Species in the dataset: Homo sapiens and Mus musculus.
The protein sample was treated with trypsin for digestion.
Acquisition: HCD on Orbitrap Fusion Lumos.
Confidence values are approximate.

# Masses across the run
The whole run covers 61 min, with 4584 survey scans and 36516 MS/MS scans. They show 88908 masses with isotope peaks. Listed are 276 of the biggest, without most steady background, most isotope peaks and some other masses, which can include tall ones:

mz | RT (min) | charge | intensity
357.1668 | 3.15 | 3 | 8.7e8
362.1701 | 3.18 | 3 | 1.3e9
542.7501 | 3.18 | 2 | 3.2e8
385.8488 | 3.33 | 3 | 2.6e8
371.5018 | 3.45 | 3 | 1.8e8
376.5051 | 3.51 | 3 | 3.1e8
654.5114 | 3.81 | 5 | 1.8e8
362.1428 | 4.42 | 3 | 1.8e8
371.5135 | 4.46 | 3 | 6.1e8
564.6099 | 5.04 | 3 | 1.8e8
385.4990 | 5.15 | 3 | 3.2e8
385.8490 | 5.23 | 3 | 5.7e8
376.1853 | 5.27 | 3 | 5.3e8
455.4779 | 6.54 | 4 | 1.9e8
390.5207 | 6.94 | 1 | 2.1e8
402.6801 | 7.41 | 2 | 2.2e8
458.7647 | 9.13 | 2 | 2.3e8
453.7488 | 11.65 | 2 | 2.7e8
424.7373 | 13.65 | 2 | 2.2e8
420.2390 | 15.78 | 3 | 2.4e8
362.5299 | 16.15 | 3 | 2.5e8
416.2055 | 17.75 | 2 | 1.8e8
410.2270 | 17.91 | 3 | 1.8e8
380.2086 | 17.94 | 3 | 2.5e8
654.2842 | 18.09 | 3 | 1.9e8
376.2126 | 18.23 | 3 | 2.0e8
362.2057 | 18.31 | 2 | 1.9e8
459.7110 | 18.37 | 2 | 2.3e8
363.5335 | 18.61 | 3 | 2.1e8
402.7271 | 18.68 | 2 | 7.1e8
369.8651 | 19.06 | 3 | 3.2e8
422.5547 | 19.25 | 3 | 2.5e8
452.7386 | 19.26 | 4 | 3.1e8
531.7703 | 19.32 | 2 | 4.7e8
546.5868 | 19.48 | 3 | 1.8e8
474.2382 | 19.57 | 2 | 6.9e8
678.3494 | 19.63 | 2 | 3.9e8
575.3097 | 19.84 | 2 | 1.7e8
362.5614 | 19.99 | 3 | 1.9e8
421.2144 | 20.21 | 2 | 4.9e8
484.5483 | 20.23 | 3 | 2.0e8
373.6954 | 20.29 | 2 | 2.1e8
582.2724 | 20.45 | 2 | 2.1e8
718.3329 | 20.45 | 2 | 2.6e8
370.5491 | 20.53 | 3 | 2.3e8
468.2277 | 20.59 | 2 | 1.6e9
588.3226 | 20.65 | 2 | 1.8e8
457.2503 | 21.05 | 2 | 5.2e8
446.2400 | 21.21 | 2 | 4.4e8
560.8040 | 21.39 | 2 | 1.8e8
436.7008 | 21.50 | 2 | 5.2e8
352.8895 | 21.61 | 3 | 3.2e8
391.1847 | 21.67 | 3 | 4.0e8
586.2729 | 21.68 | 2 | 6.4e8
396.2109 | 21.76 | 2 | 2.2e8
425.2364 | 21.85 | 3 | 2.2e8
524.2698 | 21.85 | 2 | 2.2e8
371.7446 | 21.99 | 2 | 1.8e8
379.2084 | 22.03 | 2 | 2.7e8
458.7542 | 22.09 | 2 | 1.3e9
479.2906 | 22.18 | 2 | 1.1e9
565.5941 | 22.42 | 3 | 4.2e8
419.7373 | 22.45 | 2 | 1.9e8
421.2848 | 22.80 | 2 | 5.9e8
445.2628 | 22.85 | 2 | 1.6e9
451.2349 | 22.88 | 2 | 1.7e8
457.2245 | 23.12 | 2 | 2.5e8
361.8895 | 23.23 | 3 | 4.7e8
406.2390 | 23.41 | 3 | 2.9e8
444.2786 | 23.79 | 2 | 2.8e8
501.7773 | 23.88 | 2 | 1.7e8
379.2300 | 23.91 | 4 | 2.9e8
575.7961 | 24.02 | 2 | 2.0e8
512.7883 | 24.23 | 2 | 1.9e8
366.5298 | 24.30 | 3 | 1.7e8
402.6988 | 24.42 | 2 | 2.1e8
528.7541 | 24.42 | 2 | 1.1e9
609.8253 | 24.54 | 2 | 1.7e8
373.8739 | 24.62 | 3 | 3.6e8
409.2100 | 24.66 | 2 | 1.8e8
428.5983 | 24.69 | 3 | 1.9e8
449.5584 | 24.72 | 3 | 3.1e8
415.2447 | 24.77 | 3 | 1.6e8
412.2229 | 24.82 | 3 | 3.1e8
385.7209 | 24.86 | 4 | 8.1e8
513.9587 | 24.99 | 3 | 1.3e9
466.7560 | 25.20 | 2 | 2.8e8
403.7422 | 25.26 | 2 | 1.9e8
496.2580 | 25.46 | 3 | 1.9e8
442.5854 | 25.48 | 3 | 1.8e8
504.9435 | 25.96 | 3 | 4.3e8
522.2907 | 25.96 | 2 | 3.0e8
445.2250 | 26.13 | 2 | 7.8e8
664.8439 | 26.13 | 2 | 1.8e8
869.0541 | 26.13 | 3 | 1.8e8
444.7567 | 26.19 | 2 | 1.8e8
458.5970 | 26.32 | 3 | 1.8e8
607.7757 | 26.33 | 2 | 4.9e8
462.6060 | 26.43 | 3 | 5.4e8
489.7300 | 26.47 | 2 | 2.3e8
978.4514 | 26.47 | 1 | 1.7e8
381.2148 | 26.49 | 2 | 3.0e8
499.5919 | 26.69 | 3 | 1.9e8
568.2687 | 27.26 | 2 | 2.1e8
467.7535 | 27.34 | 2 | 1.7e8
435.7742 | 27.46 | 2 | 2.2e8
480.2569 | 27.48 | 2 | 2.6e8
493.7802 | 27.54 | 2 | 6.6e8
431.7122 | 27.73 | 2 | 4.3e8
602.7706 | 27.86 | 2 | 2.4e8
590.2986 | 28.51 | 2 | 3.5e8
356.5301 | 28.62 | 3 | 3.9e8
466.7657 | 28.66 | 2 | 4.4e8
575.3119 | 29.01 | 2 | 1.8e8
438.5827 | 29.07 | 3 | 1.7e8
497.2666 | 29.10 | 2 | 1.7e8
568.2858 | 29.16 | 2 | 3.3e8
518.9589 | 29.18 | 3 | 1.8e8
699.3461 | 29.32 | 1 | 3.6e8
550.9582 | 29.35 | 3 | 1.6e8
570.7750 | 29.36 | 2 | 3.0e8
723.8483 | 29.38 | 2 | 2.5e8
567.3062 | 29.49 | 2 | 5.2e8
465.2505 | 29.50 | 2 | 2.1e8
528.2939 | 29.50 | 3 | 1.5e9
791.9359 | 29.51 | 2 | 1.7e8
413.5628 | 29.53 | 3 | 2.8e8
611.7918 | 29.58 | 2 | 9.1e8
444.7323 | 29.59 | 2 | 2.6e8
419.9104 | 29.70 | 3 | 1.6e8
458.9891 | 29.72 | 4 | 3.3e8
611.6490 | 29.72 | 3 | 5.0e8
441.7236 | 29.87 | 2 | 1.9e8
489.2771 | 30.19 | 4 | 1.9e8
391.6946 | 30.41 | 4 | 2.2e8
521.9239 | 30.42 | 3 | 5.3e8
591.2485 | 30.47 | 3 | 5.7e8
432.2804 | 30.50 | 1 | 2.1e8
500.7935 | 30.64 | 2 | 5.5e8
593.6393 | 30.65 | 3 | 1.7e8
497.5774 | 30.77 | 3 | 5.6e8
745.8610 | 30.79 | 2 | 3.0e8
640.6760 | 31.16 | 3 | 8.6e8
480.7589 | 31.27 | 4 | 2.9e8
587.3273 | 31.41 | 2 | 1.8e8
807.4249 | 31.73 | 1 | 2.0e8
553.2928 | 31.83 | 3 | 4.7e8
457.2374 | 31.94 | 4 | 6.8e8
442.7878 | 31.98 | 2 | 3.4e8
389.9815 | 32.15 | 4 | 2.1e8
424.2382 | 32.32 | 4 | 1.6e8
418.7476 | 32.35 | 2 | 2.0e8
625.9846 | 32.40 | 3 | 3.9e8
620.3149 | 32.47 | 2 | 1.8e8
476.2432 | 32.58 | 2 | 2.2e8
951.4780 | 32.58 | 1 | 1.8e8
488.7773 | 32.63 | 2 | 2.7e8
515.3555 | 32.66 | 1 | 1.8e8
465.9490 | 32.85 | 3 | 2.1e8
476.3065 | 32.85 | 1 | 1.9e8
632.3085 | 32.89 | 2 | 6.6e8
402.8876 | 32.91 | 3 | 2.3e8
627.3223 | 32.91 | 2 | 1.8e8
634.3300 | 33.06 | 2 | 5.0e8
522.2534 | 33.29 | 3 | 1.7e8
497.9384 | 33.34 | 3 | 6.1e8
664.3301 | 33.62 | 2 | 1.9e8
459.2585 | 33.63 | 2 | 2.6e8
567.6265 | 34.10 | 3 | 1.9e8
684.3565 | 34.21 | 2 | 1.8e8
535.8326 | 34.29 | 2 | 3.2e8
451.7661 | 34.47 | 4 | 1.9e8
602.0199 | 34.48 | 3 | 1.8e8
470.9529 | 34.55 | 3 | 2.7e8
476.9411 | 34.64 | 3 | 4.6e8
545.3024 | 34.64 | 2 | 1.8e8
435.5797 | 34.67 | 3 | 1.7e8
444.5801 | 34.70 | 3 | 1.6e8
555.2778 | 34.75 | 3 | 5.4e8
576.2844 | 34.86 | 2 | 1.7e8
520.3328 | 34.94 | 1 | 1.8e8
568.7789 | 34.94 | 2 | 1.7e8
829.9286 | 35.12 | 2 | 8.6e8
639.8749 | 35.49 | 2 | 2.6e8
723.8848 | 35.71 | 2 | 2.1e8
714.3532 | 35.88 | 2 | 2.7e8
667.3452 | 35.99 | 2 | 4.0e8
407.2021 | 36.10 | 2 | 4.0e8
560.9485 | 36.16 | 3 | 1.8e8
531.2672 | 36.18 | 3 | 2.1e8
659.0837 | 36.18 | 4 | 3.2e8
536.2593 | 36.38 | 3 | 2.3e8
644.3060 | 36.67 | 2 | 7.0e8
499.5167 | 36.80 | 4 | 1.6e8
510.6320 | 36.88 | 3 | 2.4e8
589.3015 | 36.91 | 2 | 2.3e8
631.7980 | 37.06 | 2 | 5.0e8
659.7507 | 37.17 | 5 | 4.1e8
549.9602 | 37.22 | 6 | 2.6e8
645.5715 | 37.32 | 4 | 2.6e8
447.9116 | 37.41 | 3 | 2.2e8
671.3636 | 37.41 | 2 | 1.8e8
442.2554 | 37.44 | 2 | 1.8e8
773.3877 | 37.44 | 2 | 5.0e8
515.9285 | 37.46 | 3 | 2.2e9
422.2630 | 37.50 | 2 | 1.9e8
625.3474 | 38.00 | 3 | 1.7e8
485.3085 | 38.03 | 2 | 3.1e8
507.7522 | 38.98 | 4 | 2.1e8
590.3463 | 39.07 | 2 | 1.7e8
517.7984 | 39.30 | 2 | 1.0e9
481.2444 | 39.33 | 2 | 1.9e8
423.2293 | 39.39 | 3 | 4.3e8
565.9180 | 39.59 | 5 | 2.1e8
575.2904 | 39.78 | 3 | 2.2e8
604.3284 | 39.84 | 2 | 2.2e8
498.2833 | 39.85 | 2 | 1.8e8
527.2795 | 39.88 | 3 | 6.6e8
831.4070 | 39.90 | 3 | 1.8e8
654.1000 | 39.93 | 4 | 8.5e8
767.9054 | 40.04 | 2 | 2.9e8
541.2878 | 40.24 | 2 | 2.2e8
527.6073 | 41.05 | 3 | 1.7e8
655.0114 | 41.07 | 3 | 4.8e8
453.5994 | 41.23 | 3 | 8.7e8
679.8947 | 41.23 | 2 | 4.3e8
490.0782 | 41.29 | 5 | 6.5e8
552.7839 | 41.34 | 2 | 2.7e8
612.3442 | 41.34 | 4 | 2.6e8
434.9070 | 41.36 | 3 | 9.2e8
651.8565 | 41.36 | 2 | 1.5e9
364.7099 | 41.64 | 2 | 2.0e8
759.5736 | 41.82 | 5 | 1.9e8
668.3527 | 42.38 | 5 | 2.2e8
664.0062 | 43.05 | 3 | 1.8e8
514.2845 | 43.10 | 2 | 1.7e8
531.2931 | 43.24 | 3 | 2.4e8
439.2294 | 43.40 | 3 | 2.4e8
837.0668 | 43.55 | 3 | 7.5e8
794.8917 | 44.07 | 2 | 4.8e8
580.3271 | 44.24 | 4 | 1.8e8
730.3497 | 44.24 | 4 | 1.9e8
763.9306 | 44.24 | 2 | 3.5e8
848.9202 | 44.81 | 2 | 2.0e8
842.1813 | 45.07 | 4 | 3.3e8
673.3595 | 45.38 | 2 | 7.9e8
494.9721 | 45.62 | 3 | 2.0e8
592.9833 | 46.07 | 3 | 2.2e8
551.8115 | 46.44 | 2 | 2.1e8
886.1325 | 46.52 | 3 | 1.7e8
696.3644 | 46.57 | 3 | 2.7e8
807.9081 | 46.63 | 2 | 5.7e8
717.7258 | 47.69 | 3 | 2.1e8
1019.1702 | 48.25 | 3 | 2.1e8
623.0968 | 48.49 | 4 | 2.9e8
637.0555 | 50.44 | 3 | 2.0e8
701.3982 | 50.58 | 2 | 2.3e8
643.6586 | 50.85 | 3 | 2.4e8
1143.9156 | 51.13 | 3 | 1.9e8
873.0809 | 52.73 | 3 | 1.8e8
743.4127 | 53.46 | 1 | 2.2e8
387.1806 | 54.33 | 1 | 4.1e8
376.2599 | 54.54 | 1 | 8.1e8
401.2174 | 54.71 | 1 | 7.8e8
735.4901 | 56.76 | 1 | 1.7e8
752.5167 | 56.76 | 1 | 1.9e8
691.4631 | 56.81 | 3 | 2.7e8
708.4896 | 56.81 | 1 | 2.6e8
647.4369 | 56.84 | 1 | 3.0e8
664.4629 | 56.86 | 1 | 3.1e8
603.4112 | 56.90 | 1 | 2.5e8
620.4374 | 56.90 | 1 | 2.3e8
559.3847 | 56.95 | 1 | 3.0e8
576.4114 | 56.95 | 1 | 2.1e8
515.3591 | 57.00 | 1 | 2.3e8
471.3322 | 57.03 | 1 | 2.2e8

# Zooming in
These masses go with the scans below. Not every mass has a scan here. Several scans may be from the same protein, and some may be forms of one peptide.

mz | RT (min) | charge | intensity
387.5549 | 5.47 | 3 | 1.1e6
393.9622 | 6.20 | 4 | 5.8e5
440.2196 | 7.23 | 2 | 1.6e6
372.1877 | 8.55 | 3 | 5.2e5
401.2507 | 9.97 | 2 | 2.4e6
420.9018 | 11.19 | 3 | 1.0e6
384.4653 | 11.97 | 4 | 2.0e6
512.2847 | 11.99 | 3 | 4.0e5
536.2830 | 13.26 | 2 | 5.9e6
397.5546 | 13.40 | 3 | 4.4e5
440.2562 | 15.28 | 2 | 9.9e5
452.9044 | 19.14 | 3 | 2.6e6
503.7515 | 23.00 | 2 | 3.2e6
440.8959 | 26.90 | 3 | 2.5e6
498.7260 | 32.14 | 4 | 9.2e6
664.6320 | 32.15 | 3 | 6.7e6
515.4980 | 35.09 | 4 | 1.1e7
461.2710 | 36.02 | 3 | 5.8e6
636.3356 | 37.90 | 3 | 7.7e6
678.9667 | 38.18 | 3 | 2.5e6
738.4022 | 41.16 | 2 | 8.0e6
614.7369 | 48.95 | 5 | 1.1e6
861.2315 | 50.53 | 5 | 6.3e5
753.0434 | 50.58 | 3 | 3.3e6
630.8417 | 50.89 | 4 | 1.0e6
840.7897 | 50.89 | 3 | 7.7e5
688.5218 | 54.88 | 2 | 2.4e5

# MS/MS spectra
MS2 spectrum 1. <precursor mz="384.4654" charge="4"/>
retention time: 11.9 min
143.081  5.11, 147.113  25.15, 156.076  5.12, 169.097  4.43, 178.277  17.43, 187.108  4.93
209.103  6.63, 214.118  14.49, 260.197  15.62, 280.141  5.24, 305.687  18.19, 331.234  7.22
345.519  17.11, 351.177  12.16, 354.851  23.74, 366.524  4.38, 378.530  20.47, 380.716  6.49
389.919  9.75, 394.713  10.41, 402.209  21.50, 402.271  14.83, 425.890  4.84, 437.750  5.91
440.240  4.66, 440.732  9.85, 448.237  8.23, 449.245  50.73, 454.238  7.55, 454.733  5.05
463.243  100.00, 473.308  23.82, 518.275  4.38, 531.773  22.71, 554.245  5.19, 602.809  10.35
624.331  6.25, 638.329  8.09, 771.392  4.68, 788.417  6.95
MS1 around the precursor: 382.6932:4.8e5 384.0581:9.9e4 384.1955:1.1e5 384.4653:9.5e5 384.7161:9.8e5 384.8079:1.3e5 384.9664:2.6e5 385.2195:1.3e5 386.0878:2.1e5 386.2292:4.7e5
Suggested sequence: RVGRTMSHHAAALK (high, 99%)
Protein: Dual E2 ubiquitin-conjugating enzyme/E3 ubiquitin-protein ligase BIRC6 (BIRC6, Q9NR09)
What each peak is: 143.081 [internal-AA] | 147.113 [y1] | 209.103 [internal-HA] | 214.118 [internal-AAA] | 260.197 [y2] | 280.141 [internal-HAA] | 305.687 [y6 2+] | 331.234 [y3] | 351.177 [internal-HAAA] | 354.851 [b9 3+] | 378.530 [b10 3+] | 394.713 [b7 2+] | 402.209 [b11 3+] | 402.271 [y4] | 425.890 [b12 3+] | 454.238 [b8-H2O 2+] | 454.733 [b8-NH3 2+] | 463.243 [b8 2+] | 473.308 [y5] | 531.773 [b9 2+] | 602.809 [b11 2+] | 638.329 [b12 2+] | 771.392 [b7-NH3] | 788.417 [b7]

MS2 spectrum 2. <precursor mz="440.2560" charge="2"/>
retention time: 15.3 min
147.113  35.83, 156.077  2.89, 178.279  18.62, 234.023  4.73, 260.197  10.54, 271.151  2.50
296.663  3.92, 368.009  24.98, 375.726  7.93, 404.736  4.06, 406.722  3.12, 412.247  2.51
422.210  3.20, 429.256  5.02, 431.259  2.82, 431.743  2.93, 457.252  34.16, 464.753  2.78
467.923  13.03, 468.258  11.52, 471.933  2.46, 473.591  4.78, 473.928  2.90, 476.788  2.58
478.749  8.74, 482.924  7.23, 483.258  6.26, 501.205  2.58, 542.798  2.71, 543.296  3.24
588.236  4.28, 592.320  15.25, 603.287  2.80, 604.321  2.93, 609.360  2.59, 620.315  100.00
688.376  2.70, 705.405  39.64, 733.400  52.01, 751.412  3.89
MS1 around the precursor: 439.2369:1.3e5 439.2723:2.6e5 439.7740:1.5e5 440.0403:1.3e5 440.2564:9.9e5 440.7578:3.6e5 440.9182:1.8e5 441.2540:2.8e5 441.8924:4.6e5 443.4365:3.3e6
Suggested sequence: NRSVYIK (fairly high, 90%)
Protein: Lupus La protein (SSB, P05455)
What each peak is: 147.113 [y1] | 260.197 [y2] | 271.151 [b2] | 429.256 [a4] | 431.743 [p-NH3 2+] | 457.252 [b4] | 592.320 [a5] | 603.287 [b5-NH3] | 609.360 [y5] | 620.315 [b5] | 705.405 [a6] | 733.400 [b6]

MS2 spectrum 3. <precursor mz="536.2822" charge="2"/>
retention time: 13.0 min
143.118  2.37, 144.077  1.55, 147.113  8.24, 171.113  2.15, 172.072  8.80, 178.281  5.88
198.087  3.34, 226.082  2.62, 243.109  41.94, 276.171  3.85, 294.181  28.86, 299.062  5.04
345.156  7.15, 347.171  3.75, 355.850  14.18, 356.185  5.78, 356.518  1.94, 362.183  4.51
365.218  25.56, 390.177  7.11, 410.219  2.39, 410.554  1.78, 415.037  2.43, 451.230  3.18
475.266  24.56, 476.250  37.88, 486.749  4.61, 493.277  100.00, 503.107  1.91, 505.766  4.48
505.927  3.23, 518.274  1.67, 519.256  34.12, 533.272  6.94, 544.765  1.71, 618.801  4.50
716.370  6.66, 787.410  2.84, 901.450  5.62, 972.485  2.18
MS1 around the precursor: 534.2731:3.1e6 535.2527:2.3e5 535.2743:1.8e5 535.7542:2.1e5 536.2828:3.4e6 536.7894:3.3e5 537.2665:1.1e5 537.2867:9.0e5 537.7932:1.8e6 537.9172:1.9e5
Suggested sequence: VANASYYRK (fairly high, 90%)
Protein: U2 snRNP-associated SURP motif-containing protein (U2SURP, O15042)
What each peak is: 143.118 [a2] | 147.113 [y1] | 171.113 [b2] | 451.230 [y7 2+] | 486.749 [y8 2+] | 716.370 [y5] | 787.410 [y6] | 901.450 [y7] | 972.485 [y8]

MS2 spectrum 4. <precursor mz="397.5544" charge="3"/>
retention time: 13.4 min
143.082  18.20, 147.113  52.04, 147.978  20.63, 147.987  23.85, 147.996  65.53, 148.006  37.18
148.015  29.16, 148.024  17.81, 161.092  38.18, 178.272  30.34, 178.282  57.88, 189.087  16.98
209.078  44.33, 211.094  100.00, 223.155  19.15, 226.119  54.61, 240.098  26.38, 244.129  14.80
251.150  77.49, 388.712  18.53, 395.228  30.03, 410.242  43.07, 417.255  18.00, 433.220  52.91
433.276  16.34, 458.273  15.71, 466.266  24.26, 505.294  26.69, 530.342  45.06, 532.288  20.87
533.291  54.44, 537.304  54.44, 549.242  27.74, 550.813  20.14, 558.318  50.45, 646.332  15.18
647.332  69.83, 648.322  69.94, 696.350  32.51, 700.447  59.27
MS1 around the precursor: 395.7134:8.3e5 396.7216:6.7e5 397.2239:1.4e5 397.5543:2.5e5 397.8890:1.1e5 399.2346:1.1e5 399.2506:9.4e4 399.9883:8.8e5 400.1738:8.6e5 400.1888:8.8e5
Suggested sequence: TSSSQGIIRNK (high, 99%)
Protein: Cytoskeleton-associated protein 2 (CKAP2, Q8WWK9)
What each peak is: 147.113 [y1] | 161.092 [a2] | 189.087 [b2] | 244.129 [y2-NH3] | 417.255 [y3] | 458.273 [y8 2+] | 530.342 [y4] | 700.447 [y6]

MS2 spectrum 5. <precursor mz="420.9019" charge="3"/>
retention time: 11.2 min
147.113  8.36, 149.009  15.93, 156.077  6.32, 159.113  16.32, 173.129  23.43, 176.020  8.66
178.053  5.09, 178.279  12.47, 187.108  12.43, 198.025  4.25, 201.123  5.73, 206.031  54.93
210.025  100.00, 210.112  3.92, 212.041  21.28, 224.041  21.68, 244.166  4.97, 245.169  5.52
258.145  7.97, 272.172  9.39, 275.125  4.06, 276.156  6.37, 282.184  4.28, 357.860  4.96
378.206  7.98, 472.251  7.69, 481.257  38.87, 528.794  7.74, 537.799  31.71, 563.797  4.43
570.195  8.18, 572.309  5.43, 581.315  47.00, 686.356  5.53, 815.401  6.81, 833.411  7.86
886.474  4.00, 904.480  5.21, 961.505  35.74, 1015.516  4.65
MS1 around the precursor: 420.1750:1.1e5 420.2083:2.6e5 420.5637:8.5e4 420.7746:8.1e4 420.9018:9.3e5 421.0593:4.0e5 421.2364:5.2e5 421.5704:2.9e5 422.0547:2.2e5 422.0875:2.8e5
Suggested sequence: VSLGGASRKEEK (high, 99%)
Protein: Ubiquitin-protein ligase E3C (UBE3C, Q15386)
What each peak is: 147.113 [y1] | 159.113 [a2] | 173.129 [internal-SL-CO] | 187.108 [b2] | 201.123 [internal-SL] | 258.145 [y2-H2O] | 276.156 [y2] | 282.184 [b3-H2O] | 472.251 [y9-H2O 2+] | 481.257 [y9 2+] | 528.794 [y10-H2O 2+] | 537.799 [y10 2+] | 572.309 [b7] | 581.315 [y11 2+] | 886.474 [y8-H2O] | 904.480 [y8] | 961.505 [y9]

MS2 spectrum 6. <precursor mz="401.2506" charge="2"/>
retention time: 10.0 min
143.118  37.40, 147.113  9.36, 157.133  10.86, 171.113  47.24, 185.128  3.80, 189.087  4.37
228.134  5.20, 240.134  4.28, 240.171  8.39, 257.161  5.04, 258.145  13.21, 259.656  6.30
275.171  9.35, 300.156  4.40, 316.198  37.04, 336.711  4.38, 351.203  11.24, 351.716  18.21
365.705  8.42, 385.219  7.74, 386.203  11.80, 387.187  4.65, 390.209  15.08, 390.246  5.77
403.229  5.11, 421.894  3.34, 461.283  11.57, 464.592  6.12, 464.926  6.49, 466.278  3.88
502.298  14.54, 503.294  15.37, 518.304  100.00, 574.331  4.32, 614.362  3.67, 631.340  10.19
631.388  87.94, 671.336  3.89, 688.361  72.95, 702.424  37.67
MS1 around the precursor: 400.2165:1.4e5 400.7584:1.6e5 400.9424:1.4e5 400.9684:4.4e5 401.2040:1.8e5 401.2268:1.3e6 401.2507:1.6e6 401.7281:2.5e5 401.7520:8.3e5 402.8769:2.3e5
Suggested sequence: VALGASRK (low, 50%); alternatively VAIGASRK (low, 50%)
I/L variants: identical fragment masses.
Protein: Dual E2 ubiquitin-conjugating enzyme/E3 ubiquitin-protein ligase BIRC6 (BIRC6, Q9NR09)
What each peak is under the best match: 143.118 [a2] | 147.113 [y1] | 157.133 [internal-AL-CO] | 171.113 [b2] | 185.128 [internal-AL] | 259.656 [y5 2+] | 316.198 [y6 2+] | 351.716 [y7 2+] | 390.246 [y3] | 461.283 [y4] | 518.304 [y5] | 614.362 [y6-NH3] | 631.388 [y6] | 702.424 [y7]

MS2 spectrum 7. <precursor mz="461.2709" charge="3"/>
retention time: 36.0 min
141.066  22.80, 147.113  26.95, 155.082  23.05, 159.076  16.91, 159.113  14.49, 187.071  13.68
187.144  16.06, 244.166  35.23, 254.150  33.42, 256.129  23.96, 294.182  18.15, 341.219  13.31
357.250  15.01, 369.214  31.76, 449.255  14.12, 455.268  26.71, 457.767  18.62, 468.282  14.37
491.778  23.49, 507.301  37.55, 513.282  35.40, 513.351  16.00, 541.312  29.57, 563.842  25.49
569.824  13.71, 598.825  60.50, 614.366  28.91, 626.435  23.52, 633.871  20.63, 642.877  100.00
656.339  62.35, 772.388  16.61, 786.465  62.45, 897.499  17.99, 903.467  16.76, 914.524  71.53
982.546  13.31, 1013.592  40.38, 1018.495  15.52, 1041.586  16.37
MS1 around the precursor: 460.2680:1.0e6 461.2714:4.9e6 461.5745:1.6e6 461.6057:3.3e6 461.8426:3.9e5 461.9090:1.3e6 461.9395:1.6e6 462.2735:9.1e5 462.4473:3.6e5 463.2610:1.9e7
Suggested sequence: PGTLVQC[Carbamidomethyl]LRLPK (high, 99%)
Protein: Dual E2 ubiquitin-conjugating enzyme/E3 ubiquitin-protein ligase BIRC6 (BIRC6, Q9NR09)
What each peak is: 141.066 [internal-GT-H2O] | 147.113 [y1] | 155.082 [b2] | 159.076 [internal-GT] | 244.166 [y2] | 256.129 [b3] | 341.219 [a4] | 357.250 [y3] | 369.214 [b4] | 449.255 [y7-NH3 2+] | 455.268 [p-H2O 3+] | 457.767 [y7 2+] | 468.282 [b5] | 507.301 [y8 2+] | 513.282 [b9 2+] | 513.351 [y4] | 563.842 [y9 2+] | 569.824 [b10 2+] | 614.366 [y10 2+] | 626.435 [y5] | 633.871 [y11-H2O 2+] | 642.877 [y11 2+] | 786.465 [y6] | 897.499 [y7-NH3] | 914.524 [y7] | 1013.592 [y8]

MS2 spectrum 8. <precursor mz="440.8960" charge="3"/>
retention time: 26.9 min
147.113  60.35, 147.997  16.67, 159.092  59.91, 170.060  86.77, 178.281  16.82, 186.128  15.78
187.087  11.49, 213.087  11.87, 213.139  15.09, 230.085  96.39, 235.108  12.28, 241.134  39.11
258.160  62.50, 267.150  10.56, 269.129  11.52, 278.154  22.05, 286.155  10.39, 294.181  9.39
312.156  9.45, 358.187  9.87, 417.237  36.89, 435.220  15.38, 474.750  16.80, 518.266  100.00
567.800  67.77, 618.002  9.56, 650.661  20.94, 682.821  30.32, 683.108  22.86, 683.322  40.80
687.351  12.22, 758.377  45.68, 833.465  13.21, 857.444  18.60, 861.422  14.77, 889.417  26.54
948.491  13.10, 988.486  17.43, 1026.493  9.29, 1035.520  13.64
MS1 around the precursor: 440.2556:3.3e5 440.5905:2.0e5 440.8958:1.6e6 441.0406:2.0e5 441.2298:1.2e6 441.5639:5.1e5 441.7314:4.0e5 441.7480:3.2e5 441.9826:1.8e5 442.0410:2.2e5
Suggested sequence: WVSDSARVAAMK (high, 99%)
Protein: Dual E2 ubiquitin-conjugating enzyme/E3 ubiquitin-protein ligase BIRC6 (BIRC6, Q9NR09)
What each peak is: 147.113 [y1] | 159.092 [imm(W)] | 258.160 [a2] | 278.154 [y2] | 286.155 [b2] | 417.237 [y8 2+] | 435.220 [p-NH3 3+] | 474.750 [y9 2+] | 518.266 [y10 2+] | 567.800 [y11 2+] | 833.465 [y8] | 948.491 [y9] | 1026.493 [b10-NH3] | 1035.520 [y10]

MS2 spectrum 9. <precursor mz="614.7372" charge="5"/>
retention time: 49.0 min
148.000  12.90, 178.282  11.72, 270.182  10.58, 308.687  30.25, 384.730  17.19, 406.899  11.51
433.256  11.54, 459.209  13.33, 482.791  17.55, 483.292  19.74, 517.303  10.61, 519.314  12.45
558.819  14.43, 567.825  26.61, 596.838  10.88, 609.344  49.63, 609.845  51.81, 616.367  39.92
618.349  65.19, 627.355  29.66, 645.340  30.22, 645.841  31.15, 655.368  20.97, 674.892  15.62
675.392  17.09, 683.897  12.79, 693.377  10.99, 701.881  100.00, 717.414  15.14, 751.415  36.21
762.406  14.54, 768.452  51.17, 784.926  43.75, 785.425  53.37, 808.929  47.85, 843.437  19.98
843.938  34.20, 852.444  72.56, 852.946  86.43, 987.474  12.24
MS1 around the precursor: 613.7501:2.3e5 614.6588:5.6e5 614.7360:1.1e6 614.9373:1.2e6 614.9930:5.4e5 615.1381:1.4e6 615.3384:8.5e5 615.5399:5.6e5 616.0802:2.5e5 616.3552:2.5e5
Suggested sequence: FRTLHLPVSTTLSDVLDRVSDTPSITAK (fairly high, 90%)
Protein: Dual E2 ubiquitin-conjugating enzyme/E3 ubiquitin-protein ligase BIRC6 (BIRC6, Q9NR09)
What each peak is: 308.687 [y6 2+] | 384.730 [b6 2+] | 433.256 [b7 2+] | 482.791 [b8 2+] | 483.292 [b8 2+ isotope] | 517.303 [b9-H2O 2+] | 519.314 [y5] | 567.825 [b10-H2O 2+] | 616.367 [y6] | 618.349 [b11-H2O 2+] | 627.355 [b11 2+] | 645.340 [y12 2+] | 645.841 [y12 2+ isotope] | 655.368 [b5] | 674.892 [b12-H2O 2+] | 675.392 [b12-H2O 2+ isotope] | 683.897 [b12 2+] | 701.881 [y13 2+] | 717.414 [y7] | 751.415 [y14 2+] | 768.452 [b6] | 784.926 [b14 2+] | 785.425 [b14 2+ isotope] | 808.929 [y15 2+] | 843.437 [y16-H2O 2+] | 843.938 [y16-NH3 2+] | 852.444 [y16 2+] | 852.946 [y16 2+ isotope]

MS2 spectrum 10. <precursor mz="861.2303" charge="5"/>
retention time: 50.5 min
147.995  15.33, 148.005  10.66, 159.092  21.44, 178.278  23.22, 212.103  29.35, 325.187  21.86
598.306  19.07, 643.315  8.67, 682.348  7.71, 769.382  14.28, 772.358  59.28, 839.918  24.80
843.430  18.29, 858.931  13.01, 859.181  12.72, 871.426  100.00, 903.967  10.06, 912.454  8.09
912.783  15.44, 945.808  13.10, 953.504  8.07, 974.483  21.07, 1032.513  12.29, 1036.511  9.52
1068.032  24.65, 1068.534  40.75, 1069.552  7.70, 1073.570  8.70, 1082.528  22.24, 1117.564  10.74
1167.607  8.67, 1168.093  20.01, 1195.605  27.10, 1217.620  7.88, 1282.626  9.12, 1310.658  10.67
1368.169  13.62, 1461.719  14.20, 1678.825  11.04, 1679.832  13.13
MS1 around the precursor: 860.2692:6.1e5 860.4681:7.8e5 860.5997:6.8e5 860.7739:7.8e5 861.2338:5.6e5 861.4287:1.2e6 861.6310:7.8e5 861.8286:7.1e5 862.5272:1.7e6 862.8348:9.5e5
Suggested sequence: REGQTAEVPNLWSVDGEVTVAEQKPGEIAEELASSYERK (high, 99%)
Protein: Sorting nexin-29 (SNX29, Q8TEQ0)
What each peak is: 159.092 [imm(W)] | 212.103 [internal-PN] | 325.187 [internal-PNL] | 598.306 [b11 2+] | 643.315 [b6] | 682.348 [y5] | 769.382 [y6] | 772.358 [b7] | 839.918 [y15 2+] | 843.430 [a8] | 871.426 [b8] | 903.967 [y16 2+] | 912.454 [y25 3+] | 912.783 [y25 3+ isotope] | 953.504 [y8] | 974.483 [y27 3+] | 1032.513 [y18 2+] | 1036.511 [y28 3+] | 1068.032 [y19 2+] | 1068.534 [y19 2+ isotope] | 1082.528 [b10] | 1117.564 [y20 2+] | 1167.607 [a11] | 1168.093 [y21 2+] | 1195.605 [b11] | 1217.620 [y22 2+] | 1282.626 [y11] | 1310.658 [y24 2+] | 1368.169 [y25 2+] | 1678.825 [y15] | 1679.832 [y15 isotope]

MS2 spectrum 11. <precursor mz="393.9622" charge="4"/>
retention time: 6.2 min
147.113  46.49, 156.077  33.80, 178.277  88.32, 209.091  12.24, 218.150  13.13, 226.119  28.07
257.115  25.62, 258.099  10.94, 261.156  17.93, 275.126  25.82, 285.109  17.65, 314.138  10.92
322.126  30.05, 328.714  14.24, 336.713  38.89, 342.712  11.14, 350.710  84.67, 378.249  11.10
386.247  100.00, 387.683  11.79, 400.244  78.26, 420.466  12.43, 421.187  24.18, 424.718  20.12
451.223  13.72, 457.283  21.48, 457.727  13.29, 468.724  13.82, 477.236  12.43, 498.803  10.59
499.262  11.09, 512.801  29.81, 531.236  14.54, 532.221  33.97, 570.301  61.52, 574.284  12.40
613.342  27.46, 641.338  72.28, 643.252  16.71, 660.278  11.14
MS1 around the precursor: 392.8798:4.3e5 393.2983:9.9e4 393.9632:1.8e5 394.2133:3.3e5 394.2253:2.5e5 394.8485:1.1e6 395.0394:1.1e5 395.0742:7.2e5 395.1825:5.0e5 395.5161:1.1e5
Suggested sequence: LRRHHVPQQC[Carbamidomethyl]NK (high, 99%)
Protein: Dual E2 ubiquitin-conjugating enzyme/E3 ubiquitin-protein ligase BIRC6 (BIRC6, Q9NR09)
What each peak is: 147.113 [y1] | 261.156 [y2] | 275.126 [y4 2+] | 350.710 [b5 2+] | 387.683 [y6 2+] | 400.244 [b6 2+] | 421.187 [y3] | 512.801 [b8 2+] | 531.236 [y4-H2O] | 532.221 [y4-NH3] | 660.278 [y5-NH3]

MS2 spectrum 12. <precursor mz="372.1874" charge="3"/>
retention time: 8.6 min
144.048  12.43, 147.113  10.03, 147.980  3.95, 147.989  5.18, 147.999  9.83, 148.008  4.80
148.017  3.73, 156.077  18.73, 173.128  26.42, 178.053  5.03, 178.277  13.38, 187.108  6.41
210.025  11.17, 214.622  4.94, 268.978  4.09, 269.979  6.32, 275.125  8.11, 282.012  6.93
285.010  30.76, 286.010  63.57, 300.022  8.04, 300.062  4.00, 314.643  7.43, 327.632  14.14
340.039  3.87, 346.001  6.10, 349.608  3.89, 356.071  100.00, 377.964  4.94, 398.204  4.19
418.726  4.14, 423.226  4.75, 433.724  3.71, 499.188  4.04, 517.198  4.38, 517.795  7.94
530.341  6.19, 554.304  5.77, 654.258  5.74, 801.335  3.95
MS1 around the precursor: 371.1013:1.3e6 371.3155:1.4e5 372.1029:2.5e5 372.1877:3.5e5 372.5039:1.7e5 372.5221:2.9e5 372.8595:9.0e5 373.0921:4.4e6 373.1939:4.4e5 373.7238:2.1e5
Suggested sequence: SLSGSEGNHVK (low, 60%); alternatively none of these (low, 40%)
Protein: Rho GTPase-activating protein 20 (ARHGAP20, Q9P2F6), if the peptide is right
What each peak is: 147.113 [y1] | 173.128 [a2] | 554.304 [y5]

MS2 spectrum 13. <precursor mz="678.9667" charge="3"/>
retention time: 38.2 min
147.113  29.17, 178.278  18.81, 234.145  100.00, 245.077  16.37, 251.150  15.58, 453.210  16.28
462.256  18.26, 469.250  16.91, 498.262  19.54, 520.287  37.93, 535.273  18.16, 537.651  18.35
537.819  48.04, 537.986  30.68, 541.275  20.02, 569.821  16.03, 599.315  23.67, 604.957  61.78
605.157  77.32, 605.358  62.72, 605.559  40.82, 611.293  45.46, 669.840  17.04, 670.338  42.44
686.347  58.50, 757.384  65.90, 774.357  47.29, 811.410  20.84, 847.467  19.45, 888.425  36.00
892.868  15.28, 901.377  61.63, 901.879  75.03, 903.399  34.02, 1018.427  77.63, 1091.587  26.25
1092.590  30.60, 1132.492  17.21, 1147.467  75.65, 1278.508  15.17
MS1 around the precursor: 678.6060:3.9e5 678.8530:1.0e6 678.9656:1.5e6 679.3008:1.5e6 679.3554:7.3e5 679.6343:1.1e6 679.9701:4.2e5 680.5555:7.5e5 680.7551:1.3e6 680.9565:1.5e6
Suggested sequence: [Carbamyl]-YRTFYEDEMASHLDSK (low, 55%); alternatively none of these (low, 45%)
Protein: A-kinase anchor protein 8-like (AKAP8L, Q9ULX6), if the peptide is right
What each peak is: 147.113 [y1] | 234.145 [y2] | 245.077 [internal-ED] | 251.150 [internal-HL] | 453.210 [internal-SHLD] | 462.256 [y4] | 599.315 [y5] | 611.293 [b4] | 686.347 [y6] | 757.384 [y7] | 774.357 [b5] | 888.425 [y8] | 892.868 [b14-NH3 2+] | 901.377 [b14 2+] | 901.879 [b14 2+ isotope] | 903.399 [b6] | 1018.427 [b7] | 1132.492 [y10] | 1147.467 [b8] | 1278.508 [b9]

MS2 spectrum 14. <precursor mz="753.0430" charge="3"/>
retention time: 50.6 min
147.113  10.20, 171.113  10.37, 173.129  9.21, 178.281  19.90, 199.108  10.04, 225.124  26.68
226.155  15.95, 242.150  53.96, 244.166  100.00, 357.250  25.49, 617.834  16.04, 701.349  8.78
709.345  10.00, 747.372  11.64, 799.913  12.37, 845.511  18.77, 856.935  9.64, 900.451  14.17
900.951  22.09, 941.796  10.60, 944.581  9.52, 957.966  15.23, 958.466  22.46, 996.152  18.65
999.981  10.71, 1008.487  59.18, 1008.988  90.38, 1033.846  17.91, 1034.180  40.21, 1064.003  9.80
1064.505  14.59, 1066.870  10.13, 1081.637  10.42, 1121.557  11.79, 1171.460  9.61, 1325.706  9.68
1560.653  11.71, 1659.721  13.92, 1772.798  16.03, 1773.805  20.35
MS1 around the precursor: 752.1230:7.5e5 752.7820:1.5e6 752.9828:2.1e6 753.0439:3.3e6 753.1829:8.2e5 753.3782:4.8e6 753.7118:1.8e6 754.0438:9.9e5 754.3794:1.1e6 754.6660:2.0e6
Suggested sequence: LQTDSNSWDEHVFELVLPK (high, 99%)
Protein: Dual E2 ubiquitin-conjugating enzyme/E3 ubiquitin-protein ligase BIRC6 (BIRC6, Q9NR09)
What each peak is: 147.113 [y1] | 225.124 [b2-NH3] | 226.155 [y2-H2O] | 242.150 [b2] | 244.166 [y2] | 357.250 [y3] | 747.372 [p-NH3 3+] | 799.913 [y13 2+] | 845.511 [y7] | 856.935 [y14 2+] | 900.451 [y15 2+] | 900.951 [y15 2+ isotope] | 944.581 [y8] | 957.966 [y16 2+] | 958.466 [y16 2+ isotope] | 999.981 [y17-NH3 2+] | 1008.487 [y17 2+] | 1008.988 [y17 2+ isotope] | 1064.003 [y18-NH3 2+] | 1064.505 [y18-NH3 2+ isotope] | 1081.637 [y9] | 1325.706 [y11]

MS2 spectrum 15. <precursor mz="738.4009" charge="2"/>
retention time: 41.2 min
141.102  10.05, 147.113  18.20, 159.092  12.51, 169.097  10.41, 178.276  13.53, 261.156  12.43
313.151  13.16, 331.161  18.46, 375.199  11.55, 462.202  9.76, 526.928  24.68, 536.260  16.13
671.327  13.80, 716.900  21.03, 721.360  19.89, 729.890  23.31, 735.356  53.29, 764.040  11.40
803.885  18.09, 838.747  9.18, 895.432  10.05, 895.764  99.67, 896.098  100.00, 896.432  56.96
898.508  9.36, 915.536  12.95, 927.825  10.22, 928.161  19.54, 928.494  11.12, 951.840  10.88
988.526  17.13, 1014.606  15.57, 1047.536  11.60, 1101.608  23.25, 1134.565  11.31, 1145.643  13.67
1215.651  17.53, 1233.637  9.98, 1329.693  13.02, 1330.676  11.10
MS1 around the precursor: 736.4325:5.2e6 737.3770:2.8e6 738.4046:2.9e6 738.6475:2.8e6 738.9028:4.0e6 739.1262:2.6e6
Suggested sequence: [Carbamyl]-SSLMVARSILNNK (medium, 75%); alternatively none of these (very low, 25%)
Protein: A-kinase anchor protein 8-like (AKAP8L, Q9ULX6), if the peptide is right
What each peak is: 147.113 [y1] | 261.156 [y2] | 313.151 [b3-H2O] | 331.161 [b3] | 375.199 [y3] | 462.202 [b4] | 729.890 [p-NH3 2+] | 898.508 [y8-NH3] | 915.536 [y8] | 988.526 [b9] | 1014.606 [y9] | 1101.608 [b10] | 1145.643 [y10] | 1215.651 [b11] | 1329.693 [b12]

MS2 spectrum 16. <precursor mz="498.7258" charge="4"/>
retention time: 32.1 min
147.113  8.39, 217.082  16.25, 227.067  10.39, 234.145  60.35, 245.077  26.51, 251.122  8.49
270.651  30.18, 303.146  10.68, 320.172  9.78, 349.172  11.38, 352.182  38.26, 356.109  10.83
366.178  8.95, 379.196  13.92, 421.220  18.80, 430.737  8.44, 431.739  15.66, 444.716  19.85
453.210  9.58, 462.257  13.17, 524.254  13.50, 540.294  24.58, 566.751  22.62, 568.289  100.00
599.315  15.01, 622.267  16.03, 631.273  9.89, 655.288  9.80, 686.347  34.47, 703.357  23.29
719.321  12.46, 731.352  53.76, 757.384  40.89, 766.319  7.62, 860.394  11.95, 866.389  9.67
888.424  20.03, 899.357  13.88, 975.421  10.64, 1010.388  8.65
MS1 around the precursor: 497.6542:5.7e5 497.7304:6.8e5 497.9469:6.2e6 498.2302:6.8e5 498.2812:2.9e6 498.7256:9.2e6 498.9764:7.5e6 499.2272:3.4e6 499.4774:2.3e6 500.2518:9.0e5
Suggested sequence: YRTFYEDEMASHLDSK (high, 99%)
Protein: A-kinase anchor protein 8-like (AKAP8L, Q9ULX6)
What each peak is: 147.113 [y1] | 217.082 [internal-ED-CO] | 227.067 [internal-ED-H2O] | 234.145 [y2] | 245.077 [internal-ED] | 303.146 [b2-NH3] | 320.172 [b2] | 349.172 [y3] | 366.178 [b5 2+] | 379.196 [y7 2+] | 421.220 [b3] | 444.716 [y8 2+] | 453.210 [internal-SHLD] | 462.257 [y4] | 540.294 [a4] | 566.751 [y10 2+] | 568.289 [b4] | 599.315 [y5] | 622.267 [y11-H2O 2+] | 631.273 [y11 2+] | 686.347 [y6] | 703.357 [a5] | 731.352 [b5] | 757.384 [y7] | 860.394 [b6] | 888.424 [y8] | 975.421 [b7]

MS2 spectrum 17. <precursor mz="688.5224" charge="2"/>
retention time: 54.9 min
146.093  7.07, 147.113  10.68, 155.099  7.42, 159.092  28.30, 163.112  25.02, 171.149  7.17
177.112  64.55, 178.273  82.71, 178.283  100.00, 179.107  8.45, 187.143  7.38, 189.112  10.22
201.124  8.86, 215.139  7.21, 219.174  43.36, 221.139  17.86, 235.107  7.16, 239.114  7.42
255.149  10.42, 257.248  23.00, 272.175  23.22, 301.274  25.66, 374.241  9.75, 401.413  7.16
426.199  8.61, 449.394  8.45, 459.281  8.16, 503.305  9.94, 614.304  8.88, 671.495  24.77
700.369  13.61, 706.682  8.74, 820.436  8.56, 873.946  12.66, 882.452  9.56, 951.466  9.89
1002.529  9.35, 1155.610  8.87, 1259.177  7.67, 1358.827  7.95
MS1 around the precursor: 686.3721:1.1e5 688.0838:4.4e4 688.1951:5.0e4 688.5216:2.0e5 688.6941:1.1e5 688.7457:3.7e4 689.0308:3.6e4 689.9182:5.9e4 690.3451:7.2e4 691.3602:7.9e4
Suggested sequence: no peptide assigned

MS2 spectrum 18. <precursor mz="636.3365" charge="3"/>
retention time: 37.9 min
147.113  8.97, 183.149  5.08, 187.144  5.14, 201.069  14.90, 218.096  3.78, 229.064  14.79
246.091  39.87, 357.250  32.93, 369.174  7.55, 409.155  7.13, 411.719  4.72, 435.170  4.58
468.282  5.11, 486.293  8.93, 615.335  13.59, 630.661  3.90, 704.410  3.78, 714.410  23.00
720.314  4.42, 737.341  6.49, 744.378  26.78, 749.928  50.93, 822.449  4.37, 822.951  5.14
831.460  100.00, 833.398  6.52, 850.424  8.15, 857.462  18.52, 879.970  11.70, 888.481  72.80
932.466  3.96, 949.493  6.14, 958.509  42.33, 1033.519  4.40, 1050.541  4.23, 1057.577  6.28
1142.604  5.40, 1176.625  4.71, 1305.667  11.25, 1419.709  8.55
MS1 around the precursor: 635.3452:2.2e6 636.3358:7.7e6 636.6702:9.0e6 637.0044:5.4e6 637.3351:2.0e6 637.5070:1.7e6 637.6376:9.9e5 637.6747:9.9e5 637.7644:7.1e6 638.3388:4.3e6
Suggested sequence: MNYATRIVTLEEEPIK (high, 99%)
Protein: Dual E2 ubiquitin-conjugating enzyme/E3 ubiquitin-protein ligase BIRC6 (BIRC6, Q9NR09)
What each peak is: 147.113 [y1] | 218.096 [a2] | 229.064 [b2-NH3] | 246.091 [b2] | 357.250 [y3] | 369.174 [b6 2+] | 409.155 [b3] | 468.282 [y4-H2O] | 486.293 [y4] | 615.335 [y5] | 630.661 [p-NH3 3+] | 714.410 [y12 2+] | 720.314 [b6-NH3] | 737.341 [b6] | 744.378 [y6] | 749.928 [y13 2+] | 822.449 [y14-H2O 2+] | 822.951 [y14-NH3 2+] | 831.460 [y14 2+] | 833.398 [b7-NH3] | 850.424 [b7] | 857.462 [y7] | 879.970 [y15-NH3 2+] | 888.481 [y15 2+] | 932.466 [b8-NH3] | 949.493 [b8] | 958.509 [y8] | 1033.519 [b9-NH3] | 1050.541 [b9] | 1057.577 [y9]

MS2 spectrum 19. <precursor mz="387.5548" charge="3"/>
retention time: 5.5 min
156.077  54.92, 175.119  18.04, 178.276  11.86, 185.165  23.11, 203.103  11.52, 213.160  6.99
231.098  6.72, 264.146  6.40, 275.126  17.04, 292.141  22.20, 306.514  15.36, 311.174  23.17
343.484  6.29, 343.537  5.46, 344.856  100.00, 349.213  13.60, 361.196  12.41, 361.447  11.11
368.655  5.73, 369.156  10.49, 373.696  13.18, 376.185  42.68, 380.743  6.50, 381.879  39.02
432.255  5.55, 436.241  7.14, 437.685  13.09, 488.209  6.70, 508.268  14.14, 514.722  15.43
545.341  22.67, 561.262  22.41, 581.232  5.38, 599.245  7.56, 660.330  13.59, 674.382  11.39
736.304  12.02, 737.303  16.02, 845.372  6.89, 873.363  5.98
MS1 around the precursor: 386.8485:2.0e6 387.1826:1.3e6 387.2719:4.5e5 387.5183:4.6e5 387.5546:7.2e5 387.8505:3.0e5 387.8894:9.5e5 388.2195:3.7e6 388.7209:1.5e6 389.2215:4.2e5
Suggested sequence: unidentified

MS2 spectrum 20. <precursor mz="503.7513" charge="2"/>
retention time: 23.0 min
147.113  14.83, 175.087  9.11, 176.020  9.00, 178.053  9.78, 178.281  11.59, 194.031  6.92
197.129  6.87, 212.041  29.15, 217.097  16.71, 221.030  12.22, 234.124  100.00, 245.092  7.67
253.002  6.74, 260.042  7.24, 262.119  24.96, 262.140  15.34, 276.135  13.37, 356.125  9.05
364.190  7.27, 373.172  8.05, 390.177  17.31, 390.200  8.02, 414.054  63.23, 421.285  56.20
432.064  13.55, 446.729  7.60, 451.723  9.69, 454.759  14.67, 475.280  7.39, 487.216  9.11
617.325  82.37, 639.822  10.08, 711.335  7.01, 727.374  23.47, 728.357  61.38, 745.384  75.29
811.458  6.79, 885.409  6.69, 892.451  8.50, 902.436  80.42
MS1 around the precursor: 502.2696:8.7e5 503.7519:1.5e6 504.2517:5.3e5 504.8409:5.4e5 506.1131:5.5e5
Suggested sequence: NFQLNQDK (high, 99%)
Protein: Proteasome maturation protein (POMP, Q9Y244)
What each peak is: 147.113 [y1] | 234.124 [a2] | 245.092 [b2-NH3] | 262.119 [b2] | 262.140 [y2] | 276.135 [internal-FQ] | 364.190 [y6-H2O 2+] | 373.172 [y3-NH3] | 390.177 [b3] | 390.200 [y3] | 446.729 [y7 2+] | 487.216 [y4-NH3] | 617.325 [y5] | 727.374 [y6-H2O] | 728.357 [y6-NH3] | 745.384 [y6] | 892.451 [y7]

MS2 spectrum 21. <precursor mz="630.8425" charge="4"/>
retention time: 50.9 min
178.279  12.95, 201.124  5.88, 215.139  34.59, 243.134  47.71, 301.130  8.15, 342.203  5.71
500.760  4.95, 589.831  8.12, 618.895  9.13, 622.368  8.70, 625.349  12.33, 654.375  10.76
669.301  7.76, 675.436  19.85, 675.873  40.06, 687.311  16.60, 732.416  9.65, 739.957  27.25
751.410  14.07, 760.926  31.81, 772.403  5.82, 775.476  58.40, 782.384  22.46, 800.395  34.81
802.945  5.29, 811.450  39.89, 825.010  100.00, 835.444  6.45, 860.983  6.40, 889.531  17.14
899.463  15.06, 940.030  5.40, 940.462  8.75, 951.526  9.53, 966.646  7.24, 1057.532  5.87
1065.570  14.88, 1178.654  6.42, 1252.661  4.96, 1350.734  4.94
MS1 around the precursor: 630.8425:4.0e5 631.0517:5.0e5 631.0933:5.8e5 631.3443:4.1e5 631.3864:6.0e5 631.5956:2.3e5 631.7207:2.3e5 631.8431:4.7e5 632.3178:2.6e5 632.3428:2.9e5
Suggested sequence: YHLADSLVTGITALNSIEGVYRK (high, 99%)
Protein: Anaphase-promoting complex subunit 5 (ANAPC5, Q9UJX4)
What each peak is: 201.124 [internal-SL] | 215.139 [internal-IT] | 243.134 [internal-IE] | 301.130 [b2] | 500.760 [b9 2+] | 589.831 [y10 2+] | 622.368 [y5] | 625.349 [y11 2+] | 669.301 [b6-H2O] | 675.873 [y12 2+] | 687.311 [b6] | 732.416 [y13 2+] | 751.410 [y6] | 760.926 [y14 2+] | 772.403 [a7] | 782.384 [b7-H2O] | 800.395 [b7] | 811.450 [y15 2+] | 860.983 [y16 2+] | 899.463 [b8] | 951.526 [y8] | 1057.532 [b10] | 1065.570 [y9] | 1178.654 [y10] | 1350.734 [y12]

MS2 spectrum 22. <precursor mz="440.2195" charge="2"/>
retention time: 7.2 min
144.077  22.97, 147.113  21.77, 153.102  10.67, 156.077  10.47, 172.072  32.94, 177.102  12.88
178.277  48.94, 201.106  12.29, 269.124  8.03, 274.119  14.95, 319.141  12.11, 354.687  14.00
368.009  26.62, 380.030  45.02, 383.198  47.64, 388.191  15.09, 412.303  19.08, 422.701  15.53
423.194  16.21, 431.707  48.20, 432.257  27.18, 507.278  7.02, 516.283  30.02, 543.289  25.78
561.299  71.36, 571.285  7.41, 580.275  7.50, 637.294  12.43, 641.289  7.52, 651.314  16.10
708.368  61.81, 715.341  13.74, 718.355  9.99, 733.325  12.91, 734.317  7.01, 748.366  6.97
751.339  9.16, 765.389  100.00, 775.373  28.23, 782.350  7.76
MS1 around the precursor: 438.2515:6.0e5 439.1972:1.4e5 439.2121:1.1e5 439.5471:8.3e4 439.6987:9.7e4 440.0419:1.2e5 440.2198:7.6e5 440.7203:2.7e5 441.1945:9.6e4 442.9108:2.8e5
Suggested sequence: NGFEREK (high, 98%)
Protein: Dual E2 ubiquitin-conjugating enzyme/E3 ubiquitin-protein ligase BIRC6 (BIRC6, Q9NR09)
What each peak is: 144.077 [a2] | 147.113 [y1] | 172.072 [b2] | 319.141 [b3] | 354.687 [y5 2+] | 383.198 [y6 2+] | 431.707 [p-NH3 2+] | 432.257 [y3] | 543.289 [y4-H2O] | 561.299 [y4] | 708.368 [y5] | 733.325 [b6] | 748.366 [y6-NH3] | 765.389 [y6]

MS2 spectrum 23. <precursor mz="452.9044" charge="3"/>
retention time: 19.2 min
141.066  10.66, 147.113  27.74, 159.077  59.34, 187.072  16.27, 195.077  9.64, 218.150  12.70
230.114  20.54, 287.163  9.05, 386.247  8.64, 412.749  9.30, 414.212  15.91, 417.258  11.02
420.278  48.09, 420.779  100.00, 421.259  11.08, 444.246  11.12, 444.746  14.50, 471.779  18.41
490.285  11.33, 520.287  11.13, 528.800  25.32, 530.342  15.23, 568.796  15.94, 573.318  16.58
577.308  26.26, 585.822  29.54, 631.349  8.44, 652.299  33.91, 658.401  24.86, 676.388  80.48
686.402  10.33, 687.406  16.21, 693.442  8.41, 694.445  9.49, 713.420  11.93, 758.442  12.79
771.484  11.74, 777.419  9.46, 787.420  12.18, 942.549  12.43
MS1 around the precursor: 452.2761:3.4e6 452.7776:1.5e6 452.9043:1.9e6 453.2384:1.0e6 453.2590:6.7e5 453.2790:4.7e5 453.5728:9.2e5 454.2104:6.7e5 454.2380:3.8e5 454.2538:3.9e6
Suggested sequence: DANNGNLQLRNK (high, 99%)
Protein: Lupus La protein (SSB, P05455)
What each peak is: 147.113 [y1] | 159.077 [a2] | 187.072 [b2] | 386.247 [y6 2+] | 417.258 [y3] | 471.779 [y8 2+] | 520.287 [y9-NH3 2+] | 528.800 [y9 2+] | 530.342 [y4] | 577.308 [y10-NH3 2+] | 585.822 [y10 2+] | 658.401 [y5] | 771.484 [y6] | 942.549 [y8]

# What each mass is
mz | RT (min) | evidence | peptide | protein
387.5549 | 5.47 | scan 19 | unknown | -
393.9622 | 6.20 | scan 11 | LRRHHVPQQC[Carbamidomethyl]NK | BIRC6
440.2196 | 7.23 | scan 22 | NGFEREK | BIRC6
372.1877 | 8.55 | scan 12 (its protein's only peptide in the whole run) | SLSGSEGNHVK (uncertain) | ARHGAP20, if the peptide is right (rests on one peptide)
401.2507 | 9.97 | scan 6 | VALGASRK (I or L uncertain) | BIRC6
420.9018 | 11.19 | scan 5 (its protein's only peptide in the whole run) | VSLGGASRKEEK | UBE3C (rests on one peptide)
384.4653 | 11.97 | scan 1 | RVGRTMSHHAAALK | BIRC6
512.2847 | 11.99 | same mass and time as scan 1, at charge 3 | RVGRTMSHHAAALK | BIRC6
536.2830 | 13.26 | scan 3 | VANASYYRK | U2SURP
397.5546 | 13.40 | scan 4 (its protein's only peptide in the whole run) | TSSSQGIIRNK | CKAP2 (rests on one peptide)
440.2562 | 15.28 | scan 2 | NRSVYIK | SSB
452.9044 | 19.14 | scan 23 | DANNGNLQLRNK | SSB
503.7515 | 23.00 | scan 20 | NFQLNQDK | POMP
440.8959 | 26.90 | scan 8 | WVSDSARVAAMK | BIRC6
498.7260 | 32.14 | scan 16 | YRTFYEDEMASHLDSK | AKAP8L
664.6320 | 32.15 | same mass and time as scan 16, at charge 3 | YRTFYEDEMASHLDSK | AKAP8L
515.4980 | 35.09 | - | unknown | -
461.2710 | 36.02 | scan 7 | PGTLVQC[Carbamidomethyl]LRLPK | BIRC6
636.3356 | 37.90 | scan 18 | MNYATRIVTLEEEPIK | BIRC6
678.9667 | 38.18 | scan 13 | [Carbamyl]-YRTFYEDEMASHLDSK (uncertain) | AKAP8L, if the peptide is right
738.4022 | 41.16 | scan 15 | [Carbamyl]-SSLMVARSILNNK (uncertain) | AKAP8L, if the peptide is right
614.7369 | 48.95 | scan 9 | FRTLHLPVSTTLSDVLDRVSDTPSITAK | BIRC6
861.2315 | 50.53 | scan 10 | REGQTAEVPNLWSVDGEVTVAEQKPGEIAEELASSYERK | SNX29
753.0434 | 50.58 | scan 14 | LQTDSNSWDEHVFELVLPK | BIRC6
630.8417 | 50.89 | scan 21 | YHLADSLVTGITALNSIEGVYRK | ANAPC5
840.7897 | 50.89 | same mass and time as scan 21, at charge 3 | YHLADSLVTGITALNSIEGVYRK | ANAPC5
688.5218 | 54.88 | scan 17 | unknown | -

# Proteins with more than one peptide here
- Scans 1, 6, 7, 8, 9, 11, 14, 18 and 22: 9 peptides of Dual E2 ubiquitin-conjugating enzyme/E3 ubiquitin-protein ligase BIRC6 (BIRC6, Q9NR09). These scans cover residues 713-724, 830-845, 887-893, 1079-1097, 1996-2003, 3456-3467, 3664-3675, 3855-3882 and 4785-4798 of its 4857 residues.
- Scans 2 and 23: 2 peptides of Lupus La protein (SSB, P05455). These scans cover residues 110-116 and 288-299 of its 408 residues.